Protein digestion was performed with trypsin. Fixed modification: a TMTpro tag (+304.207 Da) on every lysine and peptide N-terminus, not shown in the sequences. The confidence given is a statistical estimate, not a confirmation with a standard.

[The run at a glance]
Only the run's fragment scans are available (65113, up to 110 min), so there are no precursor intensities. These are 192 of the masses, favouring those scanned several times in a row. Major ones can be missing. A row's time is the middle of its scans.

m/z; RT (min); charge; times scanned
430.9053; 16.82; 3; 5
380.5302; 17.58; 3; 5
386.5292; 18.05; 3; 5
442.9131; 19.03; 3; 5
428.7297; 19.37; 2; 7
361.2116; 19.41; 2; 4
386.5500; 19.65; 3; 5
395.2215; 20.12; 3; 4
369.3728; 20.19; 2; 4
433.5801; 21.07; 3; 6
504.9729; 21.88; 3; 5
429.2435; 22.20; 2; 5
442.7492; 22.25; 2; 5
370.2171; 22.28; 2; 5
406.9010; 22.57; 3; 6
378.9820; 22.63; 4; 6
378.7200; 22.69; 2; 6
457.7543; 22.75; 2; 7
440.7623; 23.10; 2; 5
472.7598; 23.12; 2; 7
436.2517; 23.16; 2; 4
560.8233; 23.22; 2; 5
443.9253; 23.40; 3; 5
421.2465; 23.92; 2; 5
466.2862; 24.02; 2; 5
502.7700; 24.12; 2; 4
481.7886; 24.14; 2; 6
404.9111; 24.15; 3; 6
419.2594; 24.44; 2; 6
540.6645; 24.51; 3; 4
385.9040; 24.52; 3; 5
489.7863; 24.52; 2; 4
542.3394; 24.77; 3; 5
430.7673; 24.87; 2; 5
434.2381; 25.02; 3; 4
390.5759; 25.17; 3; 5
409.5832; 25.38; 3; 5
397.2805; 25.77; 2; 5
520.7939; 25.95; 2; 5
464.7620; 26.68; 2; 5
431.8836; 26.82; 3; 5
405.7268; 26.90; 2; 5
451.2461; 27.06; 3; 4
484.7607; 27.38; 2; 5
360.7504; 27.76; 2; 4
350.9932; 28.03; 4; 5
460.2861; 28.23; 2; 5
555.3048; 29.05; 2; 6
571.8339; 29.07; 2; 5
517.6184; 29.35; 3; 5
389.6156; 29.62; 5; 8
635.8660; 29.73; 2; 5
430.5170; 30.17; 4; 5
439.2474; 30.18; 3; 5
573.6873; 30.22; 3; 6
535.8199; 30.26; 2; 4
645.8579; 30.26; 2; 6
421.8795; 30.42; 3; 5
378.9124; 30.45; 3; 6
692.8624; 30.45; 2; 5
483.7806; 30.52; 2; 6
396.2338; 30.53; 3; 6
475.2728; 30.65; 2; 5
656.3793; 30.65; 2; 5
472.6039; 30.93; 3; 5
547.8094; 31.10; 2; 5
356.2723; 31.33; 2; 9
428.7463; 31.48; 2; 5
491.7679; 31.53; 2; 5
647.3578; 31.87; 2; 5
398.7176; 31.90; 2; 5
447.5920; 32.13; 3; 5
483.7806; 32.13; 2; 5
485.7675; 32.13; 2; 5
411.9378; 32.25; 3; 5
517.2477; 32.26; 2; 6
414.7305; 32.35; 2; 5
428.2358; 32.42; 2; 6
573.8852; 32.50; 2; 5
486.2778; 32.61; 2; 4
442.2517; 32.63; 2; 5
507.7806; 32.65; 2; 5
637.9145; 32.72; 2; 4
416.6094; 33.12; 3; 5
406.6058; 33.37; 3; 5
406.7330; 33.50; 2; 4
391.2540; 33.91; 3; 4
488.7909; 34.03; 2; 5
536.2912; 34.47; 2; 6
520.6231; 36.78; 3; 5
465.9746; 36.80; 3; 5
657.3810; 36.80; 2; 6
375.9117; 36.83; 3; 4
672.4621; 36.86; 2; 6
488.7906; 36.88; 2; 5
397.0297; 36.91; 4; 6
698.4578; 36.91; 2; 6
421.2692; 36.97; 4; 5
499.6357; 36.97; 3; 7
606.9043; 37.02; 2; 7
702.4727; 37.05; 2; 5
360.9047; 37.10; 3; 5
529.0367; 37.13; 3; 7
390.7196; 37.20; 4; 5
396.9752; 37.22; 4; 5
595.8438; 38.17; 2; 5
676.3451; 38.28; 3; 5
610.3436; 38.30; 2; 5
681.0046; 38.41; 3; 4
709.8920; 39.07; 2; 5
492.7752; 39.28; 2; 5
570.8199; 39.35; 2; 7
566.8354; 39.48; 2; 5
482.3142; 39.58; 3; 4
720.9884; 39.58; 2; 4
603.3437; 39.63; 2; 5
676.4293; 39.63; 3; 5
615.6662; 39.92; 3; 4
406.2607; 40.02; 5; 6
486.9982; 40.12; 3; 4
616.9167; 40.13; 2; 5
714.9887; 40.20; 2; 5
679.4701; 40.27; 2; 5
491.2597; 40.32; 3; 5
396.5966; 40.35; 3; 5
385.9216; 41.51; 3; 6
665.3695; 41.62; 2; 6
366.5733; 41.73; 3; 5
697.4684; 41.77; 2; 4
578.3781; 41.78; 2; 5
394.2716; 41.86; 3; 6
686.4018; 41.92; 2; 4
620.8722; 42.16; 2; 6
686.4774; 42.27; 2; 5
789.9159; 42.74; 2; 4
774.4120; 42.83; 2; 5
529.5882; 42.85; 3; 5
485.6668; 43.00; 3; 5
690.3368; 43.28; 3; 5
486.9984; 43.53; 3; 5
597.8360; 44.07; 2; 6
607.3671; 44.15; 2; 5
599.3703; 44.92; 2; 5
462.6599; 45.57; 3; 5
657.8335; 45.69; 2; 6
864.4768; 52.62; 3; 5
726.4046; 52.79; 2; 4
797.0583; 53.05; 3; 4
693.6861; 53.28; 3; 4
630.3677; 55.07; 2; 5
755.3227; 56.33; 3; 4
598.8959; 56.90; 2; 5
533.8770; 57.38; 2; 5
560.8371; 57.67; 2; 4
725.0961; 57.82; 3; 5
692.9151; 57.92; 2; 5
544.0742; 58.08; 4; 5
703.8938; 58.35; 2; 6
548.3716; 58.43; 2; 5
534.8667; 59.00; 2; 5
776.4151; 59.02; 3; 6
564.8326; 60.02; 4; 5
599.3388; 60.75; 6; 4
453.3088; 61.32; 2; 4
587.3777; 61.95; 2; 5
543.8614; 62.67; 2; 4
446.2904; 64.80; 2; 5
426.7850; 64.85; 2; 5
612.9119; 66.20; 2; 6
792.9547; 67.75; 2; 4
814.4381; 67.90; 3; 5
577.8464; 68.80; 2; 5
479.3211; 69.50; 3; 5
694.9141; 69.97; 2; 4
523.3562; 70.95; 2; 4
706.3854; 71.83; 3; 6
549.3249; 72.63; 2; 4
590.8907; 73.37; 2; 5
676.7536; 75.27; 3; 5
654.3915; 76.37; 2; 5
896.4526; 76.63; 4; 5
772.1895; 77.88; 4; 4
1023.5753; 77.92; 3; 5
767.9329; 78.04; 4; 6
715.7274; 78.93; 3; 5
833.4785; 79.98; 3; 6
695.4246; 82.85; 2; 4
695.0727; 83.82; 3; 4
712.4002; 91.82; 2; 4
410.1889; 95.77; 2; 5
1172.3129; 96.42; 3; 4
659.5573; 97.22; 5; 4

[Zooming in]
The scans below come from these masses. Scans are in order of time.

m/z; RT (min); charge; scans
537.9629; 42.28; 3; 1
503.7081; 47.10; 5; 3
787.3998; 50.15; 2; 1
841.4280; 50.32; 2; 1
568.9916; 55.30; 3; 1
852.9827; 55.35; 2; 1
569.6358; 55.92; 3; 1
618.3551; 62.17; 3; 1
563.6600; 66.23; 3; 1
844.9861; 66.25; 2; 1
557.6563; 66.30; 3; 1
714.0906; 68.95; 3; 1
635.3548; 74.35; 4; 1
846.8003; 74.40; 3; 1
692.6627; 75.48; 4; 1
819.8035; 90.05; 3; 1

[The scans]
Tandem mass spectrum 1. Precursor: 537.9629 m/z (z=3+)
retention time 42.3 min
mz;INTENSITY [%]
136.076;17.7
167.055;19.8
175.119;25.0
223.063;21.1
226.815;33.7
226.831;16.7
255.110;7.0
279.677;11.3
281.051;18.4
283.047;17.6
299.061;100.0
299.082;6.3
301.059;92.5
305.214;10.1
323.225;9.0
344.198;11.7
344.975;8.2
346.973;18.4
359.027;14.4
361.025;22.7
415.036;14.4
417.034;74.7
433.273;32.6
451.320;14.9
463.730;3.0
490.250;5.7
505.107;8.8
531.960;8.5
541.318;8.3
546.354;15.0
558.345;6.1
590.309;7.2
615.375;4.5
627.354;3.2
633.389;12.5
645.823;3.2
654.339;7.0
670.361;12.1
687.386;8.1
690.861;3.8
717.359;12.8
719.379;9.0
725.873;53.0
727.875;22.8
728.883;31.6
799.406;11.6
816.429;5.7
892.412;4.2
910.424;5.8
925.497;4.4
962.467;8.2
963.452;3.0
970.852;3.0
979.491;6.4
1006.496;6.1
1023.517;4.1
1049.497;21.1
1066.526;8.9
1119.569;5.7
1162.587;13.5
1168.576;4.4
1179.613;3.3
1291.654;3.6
Fragment annotation:
y1 175.119
y4 558.345
y4++ 279.677
y5 687.386
y5++ 344.198
y6 816.429
y7 979.491
y7++ 490.250
y8 1066.526
y9 1179.613
y9++ 590.309
b1 433.273
b2 546.354
b3 633.389
b5 925.497
b7 1168.576
b9++ 719.379
y4-NH3 541.318
y5-NH3 670.361
y6-NH3 799.406
y7-NH3 962.467
y8-NH3 1049.497
y9-NH3 1162.587
b3-H2O 615.375
precursor-H2O+++ 531.960
imm. Y 136.076
tag ion 305.214
Best hit: QISYEENIRR
Confidence in the match: 99%

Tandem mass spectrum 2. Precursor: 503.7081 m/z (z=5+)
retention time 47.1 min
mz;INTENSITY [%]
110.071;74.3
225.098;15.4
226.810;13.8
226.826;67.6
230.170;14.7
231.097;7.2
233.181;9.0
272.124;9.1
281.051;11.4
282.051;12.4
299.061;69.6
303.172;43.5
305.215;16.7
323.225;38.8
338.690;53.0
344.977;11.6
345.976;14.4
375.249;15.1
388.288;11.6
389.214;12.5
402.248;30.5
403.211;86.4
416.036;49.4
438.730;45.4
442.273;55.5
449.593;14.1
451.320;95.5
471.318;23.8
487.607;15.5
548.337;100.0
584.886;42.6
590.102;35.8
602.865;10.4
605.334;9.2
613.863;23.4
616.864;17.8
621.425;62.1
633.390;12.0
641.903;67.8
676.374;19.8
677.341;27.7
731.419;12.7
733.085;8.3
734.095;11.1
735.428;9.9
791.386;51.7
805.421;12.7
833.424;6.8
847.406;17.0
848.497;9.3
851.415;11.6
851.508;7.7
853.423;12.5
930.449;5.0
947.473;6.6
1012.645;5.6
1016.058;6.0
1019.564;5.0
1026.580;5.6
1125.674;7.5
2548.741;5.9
Fragment annotation: no ion series assigned
Best hit: unidentified

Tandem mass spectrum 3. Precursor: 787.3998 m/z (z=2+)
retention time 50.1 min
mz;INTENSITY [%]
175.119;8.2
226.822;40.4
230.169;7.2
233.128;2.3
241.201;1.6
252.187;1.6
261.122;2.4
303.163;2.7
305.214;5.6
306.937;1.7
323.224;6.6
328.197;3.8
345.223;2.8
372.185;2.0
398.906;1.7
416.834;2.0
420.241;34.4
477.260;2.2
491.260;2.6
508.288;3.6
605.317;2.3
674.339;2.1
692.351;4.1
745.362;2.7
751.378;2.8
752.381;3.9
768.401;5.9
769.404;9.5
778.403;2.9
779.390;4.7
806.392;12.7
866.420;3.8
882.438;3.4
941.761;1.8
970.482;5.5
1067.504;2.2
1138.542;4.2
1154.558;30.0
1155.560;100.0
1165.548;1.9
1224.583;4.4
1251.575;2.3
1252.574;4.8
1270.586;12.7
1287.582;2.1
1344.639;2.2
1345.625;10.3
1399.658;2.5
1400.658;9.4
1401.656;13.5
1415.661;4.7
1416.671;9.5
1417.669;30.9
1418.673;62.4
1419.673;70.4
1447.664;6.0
Fragment annotation:
y1 175.119
y3 345.223
y4 508.288
y6 768.401
y7 882.438
y10 1154.558
b1 420.241
b2 477.260
b3 605.317
b4 692.351
b5 806.392
b10 1399.658
y3-NH3 328.197
y4-NH3 491.260
y6-NH3 751.378
b4-H2O 674.339
precursor-H2O++ 778.403
tag ion 305.214
Best hit: N[Deamidated]GQSNPYYGLR
Confidence in the match: 99%

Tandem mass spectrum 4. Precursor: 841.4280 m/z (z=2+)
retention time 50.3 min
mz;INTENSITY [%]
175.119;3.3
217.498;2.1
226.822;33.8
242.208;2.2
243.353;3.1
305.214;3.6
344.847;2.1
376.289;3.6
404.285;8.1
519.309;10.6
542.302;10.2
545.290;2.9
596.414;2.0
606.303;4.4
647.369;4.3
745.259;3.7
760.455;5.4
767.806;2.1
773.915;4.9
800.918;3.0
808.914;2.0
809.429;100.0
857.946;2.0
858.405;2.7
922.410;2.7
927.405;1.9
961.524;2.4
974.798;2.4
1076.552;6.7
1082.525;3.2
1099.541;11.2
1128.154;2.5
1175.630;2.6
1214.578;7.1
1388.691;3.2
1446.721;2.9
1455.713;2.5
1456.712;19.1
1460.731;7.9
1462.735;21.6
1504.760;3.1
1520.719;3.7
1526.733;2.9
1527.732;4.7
Fragment annotation:
y1 175.119
y5 606.303
y8 922.410
b1 404.285
b2 519.309
b3 647.369
b4 760.455
b6 961.524
b7 1076.552
b8 1175.630
y5-CH4SO 542.302
y8-CH4SO 858.405
y11-CH4SO 1214.578
a1 376.289
precursor-CH4SO++ 809.429
tag ion 305.214
Best hit: VDQLSNDVNAM[Oxidation]R
Confidence in the match: 99%

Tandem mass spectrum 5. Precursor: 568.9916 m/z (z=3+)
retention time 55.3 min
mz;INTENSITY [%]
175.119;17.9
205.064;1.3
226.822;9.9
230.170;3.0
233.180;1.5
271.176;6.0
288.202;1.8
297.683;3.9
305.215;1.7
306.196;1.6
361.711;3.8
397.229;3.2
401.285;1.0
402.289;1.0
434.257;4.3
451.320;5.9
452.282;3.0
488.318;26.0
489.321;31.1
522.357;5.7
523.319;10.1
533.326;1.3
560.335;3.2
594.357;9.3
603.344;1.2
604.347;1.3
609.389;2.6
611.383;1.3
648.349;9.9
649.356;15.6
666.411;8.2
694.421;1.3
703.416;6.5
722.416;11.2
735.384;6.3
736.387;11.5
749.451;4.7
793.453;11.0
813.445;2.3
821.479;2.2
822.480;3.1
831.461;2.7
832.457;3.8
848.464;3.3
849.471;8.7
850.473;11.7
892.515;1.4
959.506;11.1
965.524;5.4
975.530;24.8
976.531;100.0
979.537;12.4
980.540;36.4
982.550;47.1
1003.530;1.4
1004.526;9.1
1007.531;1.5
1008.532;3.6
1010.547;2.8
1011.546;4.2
Fragment annotation:
y1 451.320
y2 522.357
y3 609.389
y4 666.411
y5 813.445
b1 452.282
b2 523.319
b3 594.357
b4 722.416
b5 793.453
b6 892.515
y5-CH4SO 749.451
a4 694.421
tag ion 305.215
Best hit: FAAQAVM[Oxidation]GSAK
Confidence in the match: 90%
Likely co-fragmented peptide: EVDSIIR, 2+, precursor 568.34. Ions: y1 175.119, y2 288.202, y3 401.285, y4 488.318, b2 533.326, y5 603.344, b3 648.349, b4 735.384, b5 848.464

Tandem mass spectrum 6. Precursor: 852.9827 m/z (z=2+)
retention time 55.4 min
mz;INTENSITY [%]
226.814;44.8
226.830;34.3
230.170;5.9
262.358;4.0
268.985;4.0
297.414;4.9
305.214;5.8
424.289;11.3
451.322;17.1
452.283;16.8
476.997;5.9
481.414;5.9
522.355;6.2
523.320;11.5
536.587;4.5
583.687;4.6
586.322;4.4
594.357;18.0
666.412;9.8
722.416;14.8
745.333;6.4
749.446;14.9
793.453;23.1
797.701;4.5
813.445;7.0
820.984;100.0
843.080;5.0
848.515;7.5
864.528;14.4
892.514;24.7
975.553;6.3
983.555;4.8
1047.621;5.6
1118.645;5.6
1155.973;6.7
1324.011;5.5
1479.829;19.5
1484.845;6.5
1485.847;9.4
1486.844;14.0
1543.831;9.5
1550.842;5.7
Same neutral mass as scan 5, at another charge and at about the same time. Recurring here: scan 5's b3, b4, b5, b6, y1, y2, y4 and y5.
Fragment annotation:
y1 451.322
y2 522.355
y4 666.412
y5 813.445
y7 983.555
b1 452.283
b2 523.320
b3 594.357
b4 722.416
b5 793.453
b6 892.514
y5-CH4SO 749.446
y6-CH4SO 848.515
y9-CH4SO 1118.645
b7-CH4SO 975.553
a1 424.289
a6 864.528
precursor-CH4SO++ 820.984
tag ion 305.214
Best hit: FAAQAVM[Oxidation]GSAK
Confidence in the match: 99%

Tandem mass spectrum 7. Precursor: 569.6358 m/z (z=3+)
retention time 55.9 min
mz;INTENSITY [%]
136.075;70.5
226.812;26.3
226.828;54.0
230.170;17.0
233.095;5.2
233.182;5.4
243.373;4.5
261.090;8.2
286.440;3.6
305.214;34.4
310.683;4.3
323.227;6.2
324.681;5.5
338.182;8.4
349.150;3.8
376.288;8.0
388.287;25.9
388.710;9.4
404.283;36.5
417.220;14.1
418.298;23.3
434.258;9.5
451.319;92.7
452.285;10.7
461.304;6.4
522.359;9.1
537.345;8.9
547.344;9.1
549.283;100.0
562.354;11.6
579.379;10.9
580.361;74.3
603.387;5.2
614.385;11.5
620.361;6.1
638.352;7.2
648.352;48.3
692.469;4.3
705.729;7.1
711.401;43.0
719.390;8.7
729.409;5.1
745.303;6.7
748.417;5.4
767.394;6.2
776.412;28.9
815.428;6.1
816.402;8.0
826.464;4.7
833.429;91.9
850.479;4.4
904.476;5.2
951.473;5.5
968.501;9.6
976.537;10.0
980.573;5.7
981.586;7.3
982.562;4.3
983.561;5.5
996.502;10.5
Fragment annotation:
y1 451.319
y2 580.361
y3 711.401
b1 434.258
b2 549.283
b3 648.352
b4 776.412
b5 833.429
b6 996.502
y2-H2O 562.354
b5-H2O 815.428
b5-NH3 816.402
a3 620.361
a4 748.417
a6 968.501
internal ME-CO 233.095
internal ME 261.090
internal QGY 349.150
imm. Y 136.075
tag ion 305.214
Best hit: EDVQGYMEK
Confidence in the match: 99%

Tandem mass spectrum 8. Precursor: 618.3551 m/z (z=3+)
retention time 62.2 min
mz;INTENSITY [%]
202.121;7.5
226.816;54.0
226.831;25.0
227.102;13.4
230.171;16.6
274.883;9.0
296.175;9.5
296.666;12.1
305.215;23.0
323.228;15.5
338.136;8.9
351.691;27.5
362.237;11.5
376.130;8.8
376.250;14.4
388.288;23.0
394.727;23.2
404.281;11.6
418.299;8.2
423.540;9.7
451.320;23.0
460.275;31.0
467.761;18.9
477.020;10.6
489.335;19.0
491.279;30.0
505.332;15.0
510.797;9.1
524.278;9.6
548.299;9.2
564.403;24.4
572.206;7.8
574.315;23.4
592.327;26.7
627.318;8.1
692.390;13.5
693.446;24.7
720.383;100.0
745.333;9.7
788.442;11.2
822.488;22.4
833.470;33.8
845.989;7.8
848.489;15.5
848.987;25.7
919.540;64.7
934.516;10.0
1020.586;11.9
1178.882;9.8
Fragment annotation:
y2 564.403
y3 693.446
y4 822.488
y5 919.540
y5++ 460.275
y6 1020.586
y6++ 510.797
b1 362.237
b2 491.279
b3 592.327
b4 720.383
b5 833.470
b6 934.516
b3-H2O 574.315
a4 692.390
internal PE 227.102
internal PEEK 788.442
tag ion 305.215
Best hit: GETQLTPEEKL
Confidence in the match: 99%

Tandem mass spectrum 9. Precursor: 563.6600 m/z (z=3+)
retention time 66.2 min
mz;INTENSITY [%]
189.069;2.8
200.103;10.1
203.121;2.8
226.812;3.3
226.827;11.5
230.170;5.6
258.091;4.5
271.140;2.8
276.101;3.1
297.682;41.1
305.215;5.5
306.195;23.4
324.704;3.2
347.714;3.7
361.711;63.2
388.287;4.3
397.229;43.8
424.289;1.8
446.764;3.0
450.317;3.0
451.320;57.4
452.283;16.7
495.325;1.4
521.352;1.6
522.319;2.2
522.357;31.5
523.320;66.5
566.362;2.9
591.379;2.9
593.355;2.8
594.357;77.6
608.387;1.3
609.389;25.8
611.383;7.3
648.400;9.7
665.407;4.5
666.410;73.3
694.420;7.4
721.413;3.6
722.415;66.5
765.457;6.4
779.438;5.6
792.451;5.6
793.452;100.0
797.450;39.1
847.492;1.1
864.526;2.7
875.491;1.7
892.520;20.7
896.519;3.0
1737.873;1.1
Compared with scan 6, this peptide measures about 15.99 Da lighter. The peaks in common include that scan's b2, b3, b4, b5, b6, y1, y2 and y4. Moved by the same mass: that scan's y5 to 797.450.
Fragment annotation:
y1 451.320
y2 522.357
y3 609.389
y4 666.410
y5 797.450
y6 896.519
b1 452.283
b2 523.320
b3 594.357
b4 722.415
b5 793.452
b6 892.520
y3-H2O 591.379
y4-H2O 648.400
y4-H2O++ 324.704
y5-H2O 779.438
b6-NH3 875.491
a1 424.289
a2 495.325
a3 566.362
a4 694.420
a5 765.457
a6 864.526
internal MG 189.069
internal AQ 200.103
internal MGS-H2O 258.091
internal AAQ 271.140
internal MGS 276.101
tag ion 305.215
Best hit: FAAQAVMGSAK
Confidence in the match: 99%

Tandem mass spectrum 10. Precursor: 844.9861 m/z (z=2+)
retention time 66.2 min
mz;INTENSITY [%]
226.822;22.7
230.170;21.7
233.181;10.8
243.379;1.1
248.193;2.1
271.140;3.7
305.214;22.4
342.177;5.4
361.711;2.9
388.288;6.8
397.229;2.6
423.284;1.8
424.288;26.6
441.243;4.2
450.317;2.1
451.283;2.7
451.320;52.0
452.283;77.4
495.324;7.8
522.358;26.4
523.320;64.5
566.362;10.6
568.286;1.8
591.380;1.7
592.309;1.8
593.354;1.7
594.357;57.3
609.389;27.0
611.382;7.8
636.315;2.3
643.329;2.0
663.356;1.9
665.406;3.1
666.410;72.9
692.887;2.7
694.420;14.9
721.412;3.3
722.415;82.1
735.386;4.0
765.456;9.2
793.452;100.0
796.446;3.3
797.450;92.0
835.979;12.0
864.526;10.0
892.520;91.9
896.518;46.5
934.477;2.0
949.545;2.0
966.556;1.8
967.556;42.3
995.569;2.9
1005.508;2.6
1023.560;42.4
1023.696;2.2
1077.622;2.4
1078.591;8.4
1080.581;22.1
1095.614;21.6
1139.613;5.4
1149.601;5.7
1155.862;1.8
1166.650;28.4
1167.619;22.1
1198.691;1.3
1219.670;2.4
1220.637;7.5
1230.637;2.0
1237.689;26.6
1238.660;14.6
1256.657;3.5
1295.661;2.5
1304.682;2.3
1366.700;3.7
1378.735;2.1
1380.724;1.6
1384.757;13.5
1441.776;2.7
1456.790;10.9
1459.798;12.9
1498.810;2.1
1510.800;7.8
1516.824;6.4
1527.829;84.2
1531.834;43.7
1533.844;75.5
Same neutral mass as scan 9, in a different charge state and at about the same time. The peaks in common include that scan's b5, b6, y1, y2, y3, y4, y5 and y6.
Fragment annotation:
y1 451.320
y2 522.358
y3 609.389
y4 666.410
y5 797.450
y6 896.518
y7 967.556
y8 1095.614
y9 1166.650
y10 1237.689
b1 452.283
b2 523.320
b3 594.357
b4 722.415
b5 793.452
b6 892.520
b7 1023.560
b8 1080.581
b9 1167.619
b10 1238.660
y3-H2O 591.380
y7-H2O 949.545
y8-NH3 1078.591
y10-H2O 1219.670
b9-H2O 1149.601
b10-H2O 1220.637
a1 424.288
a2 495.324
a3 566.362
a4 694.420
a5 765.456
a6 864.526
a7 995.569
a9 1139.613
precursor-H2O++ 835.979
internal AAQ 271.140
internal AAQA 342.177
tag ion 305.214
Best hit: FAAQAVMGSAK
Confidence in the match: 99%

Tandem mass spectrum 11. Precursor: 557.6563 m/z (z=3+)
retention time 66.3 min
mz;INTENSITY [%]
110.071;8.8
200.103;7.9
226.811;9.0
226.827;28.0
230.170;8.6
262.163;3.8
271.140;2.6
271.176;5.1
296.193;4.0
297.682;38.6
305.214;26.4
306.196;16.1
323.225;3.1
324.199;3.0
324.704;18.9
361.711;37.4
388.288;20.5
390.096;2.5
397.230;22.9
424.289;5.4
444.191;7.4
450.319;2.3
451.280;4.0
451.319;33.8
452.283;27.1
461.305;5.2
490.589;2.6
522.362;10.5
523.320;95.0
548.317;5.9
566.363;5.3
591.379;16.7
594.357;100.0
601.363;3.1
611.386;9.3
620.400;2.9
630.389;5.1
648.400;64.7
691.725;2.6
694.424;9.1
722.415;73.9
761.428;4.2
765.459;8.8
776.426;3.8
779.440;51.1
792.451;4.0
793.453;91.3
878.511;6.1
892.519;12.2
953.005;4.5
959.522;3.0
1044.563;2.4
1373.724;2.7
Compared with scan 10, the neutral mass is about 18.01 Da lighter. Shared peaks include scan 10's b1, b2, b3, b4, b5, b6, y1 and y2. Moved by the same mass: that scan's y3 to 591.379, y4 to 648.400, y5 to 779.440, y6 to 878.511.
Fragment annotation:
y1 451.319
y2 522.362
y3 591.379
y3++ 296.193
y4 648.400
y4++ 324.704
y5 779.440
y6 878.511
b1 452.283
b2 523.320
b3 594.357
b4 722.415
b5 793.453
b6 892.519
y4-H2O 630.389
y5-H2O 761.428
b5-NH3 776.426
a1 424.289
a3 566.363
a4 694.424
a5 765.459
internal AQ 200.103
internal AAQ 271.140
tag ion 305.214
Best hit: FAAQAVMGS[Dehydrated]AK
Confidence in the match: 90%

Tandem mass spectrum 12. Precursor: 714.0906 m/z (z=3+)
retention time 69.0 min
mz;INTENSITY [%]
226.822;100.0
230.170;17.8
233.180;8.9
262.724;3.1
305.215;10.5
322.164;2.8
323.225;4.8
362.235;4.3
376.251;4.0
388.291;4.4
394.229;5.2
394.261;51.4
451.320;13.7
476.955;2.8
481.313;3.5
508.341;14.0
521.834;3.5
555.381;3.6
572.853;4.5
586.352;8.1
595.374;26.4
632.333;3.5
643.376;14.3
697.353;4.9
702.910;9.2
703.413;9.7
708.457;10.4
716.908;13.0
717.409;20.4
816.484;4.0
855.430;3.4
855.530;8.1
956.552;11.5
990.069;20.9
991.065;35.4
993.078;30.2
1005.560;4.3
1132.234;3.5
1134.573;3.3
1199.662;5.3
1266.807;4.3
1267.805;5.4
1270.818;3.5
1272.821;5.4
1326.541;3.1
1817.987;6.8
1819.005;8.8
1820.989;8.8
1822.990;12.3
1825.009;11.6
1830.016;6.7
Fragment annotation:
y1 451.320
y2 508.341
y3 595.374
y4 708.457
y5 855.530
y8 1199.662
y9++ 816.484
b1 362.235
b4++ 521.834
b5++ 586.352
b6++ 643.376
b7++ 716.908
a2 481.313
tag ion 305.215
b7++ iso1 717.409
Best hit: GFKTENFLSGK
Confidence in the match: 99%

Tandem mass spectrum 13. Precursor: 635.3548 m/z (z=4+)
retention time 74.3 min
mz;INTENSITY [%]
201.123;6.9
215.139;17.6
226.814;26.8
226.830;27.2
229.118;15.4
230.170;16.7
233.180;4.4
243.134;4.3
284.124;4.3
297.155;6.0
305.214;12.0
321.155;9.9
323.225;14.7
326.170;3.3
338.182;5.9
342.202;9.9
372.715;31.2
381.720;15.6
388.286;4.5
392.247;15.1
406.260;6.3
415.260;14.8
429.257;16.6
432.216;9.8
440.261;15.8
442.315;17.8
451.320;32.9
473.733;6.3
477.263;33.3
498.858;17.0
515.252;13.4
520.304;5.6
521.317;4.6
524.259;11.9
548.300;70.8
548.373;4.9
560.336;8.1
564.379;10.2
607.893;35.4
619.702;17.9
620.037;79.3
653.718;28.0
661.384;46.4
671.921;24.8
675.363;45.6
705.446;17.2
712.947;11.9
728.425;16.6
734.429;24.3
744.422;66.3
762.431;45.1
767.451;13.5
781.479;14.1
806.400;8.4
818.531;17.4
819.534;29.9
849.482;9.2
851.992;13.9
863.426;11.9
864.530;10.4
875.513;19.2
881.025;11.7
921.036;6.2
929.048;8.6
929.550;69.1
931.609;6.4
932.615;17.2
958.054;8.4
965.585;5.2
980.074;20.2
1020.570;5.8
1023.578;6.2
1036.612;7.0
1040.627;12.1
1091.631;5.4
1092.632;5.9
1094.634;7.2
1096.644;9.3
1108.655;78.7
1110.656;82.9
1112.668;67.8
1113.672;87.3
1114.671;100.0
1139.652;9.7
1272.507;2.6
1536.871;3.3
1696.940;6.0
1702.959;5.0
Fragment annotation:
y1 451.320
y2++ 442.315
y3++ 498.858
y4++ 564.379
y5++ 607.893
y6++ 671.921
b1 392.247
b3 560.336
b4 675.363
b5 806.400
b6 863.426
tag ion 305.214
Best hit: SPADMGTTMQSMLKK
Confidence in the match: 90%

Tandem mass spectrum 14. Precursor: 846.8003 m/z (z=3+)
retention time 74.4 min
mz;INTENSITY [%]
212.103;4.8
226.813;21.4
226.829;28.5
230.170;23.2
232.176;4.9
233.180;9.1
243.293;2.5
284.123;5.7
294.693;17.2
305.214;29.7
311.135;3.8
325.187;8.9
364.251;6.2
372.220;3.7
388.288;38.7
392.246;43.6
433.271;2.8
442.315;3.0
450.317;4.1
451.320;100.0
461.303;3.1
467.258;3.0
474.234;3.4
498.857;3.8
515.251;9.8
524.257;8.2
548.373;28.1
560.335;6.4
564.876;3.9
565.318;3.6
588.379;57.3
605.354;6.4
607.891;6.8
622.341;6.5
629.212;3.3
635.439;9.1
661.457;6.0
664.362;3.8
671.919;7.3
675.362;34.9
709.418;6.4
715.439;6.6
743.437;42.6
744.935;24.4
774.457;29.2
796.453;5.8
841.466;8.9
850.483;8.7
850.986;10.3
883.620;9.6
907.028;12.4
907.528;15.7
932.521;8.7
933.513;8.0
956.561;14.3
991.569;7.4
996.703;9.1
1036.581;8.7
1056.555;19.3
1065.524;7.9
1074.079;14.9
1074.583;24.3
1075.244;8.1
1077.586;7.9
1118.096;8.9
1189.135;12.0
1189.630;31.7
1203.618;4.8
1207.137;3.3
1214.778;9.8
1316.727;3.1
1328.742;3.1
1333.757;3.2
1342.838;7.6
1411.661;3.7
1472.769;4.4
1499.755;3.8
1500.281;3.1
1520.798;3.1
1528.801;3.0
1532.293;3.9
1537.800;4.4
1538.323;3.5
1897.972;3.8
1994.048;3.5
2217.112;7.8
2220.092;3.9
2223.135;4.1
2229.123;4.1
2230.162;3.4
Same neutral mass as scan 13, in a different charge state and at about the same time. The peaks in common include that scan's b1, b3, b4, y1, y2++, y3++, y5++ and y6++.
Fragment annotation:
y1 451.320
y2 883.620
y2++ 442.315
y3 996.703
y3++ 498.857
y5 1214.778
y5++ 607.891
y6 1342.838
y6++ 671.919
y11++ 932.521
y14++ 1074.079
b1 392.246
b3 560.335
b4 675.362
b8 1065.524
b11 1411.661
a1 364.251
a2 461.303
internal PAD 284.123
tag ion 305.214
y14++ iso1 1074.583
Best hit: SPADMGTTMQSMLKK
Confidence in the match: 99%

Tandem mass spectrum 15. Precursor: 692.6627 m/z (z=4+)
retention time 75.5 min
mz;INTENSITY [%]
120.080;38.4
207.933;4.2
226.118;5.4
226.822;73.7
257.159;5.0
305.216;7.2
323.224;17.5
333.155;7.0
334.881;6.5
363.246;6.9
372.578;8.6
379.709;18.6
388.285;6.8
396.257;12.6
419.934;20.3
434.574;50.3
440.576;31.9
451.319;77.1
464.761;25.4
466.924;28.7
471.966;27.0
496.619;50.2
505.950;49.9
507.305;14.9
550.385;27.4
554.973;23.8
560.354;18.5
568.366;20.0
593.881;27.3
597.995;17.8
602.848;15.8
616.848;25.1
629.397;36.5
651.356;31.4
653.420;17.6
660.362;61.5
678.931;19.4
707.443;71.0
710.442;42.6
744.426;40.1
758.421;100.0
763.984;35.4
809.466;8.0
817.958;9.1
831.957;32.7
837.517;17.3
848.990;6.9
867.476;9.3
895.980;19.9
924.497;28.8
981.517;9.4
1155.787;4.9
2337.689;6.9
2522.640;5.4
Fragment annotation:
y1 451.319
y2 550.385
y5 809.466
y6 924.497
y7 981.517
b3+++ 334.881
b4+++ 372.578
b5++ 593.881
b5+++ 396.257
b6++ 629.397
b6+++ 419.934
b7++ 678.931
b8++ 707.443
b8+++ 471.966
b9++ 763.984
b10++ 837.517
y14-H2O++ 817.958
imm. F 120.080
tag ion 305.216
Best hit: KHQIAAVGLFLGDGDSVK
Confidence in the match: 99%

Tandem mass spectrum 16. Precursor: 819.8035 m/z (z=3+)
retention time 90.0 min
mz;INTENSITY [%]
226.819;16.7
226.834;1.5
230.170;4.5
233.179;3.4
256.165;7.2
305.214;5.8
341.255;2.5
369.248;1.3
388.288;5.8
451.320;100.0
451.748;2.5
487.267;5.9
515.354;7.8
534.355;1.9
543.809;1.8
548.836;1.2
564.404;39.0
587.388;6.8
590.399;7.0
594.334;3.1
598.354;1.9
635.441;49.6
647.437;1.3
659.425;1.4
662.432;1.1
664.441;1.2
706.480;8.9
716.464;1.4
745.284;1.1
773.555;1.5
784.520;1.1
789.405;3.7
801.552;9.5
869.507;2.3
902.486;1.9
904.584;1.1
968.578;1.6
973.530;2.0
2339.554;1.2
Fragment annotation:
y1 451.320
y2 598.354
y5 869.507
y6 968.578
b6 789.405
b7 902.486
b8 973.530
y2-CH4SO 534.355
y3-CH4SO 647.437
tag ion 305.214
Best hit: DGPSAGIALTTSIVSAIM[Oxidation]K isolated at M+1
Confidence in the match: 90%

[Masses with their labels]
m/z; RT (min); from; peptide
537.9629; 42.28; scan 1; QISYEENIRR
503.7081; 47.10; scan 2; unlabelled
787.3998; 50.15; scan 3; N[Deamidated]GQSNPYYGLR
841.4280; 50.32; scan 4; VDQLSNDVNAM[Oxidation]R
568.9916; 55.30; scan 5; FAAQAVM[Oxidation]GSAK
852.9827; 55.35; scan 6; FAAQAVM[Oxidation]GSAK
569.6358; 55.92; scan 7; EDVQGYMEK
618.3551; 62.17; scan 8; GETQLTPEEKL
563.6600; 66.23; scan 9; FAAQAVMGSAK
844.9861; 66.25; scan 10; FAAQAVMGSAK
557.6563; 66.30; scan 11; FAAQAVMGS[Dehydrated]AK
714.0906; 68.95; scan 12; GFKTENFLSGK
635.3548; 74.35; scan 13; SPADMGTTMQSMLKK
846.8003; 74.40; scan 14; SPADMGTTMQSMLKK
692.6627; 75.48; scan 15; KHQIAAVGLFLGDGDSVK
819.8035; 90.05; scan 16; DGPSAGIALTTSIVSAIM[Oxidation]K isolated at M+1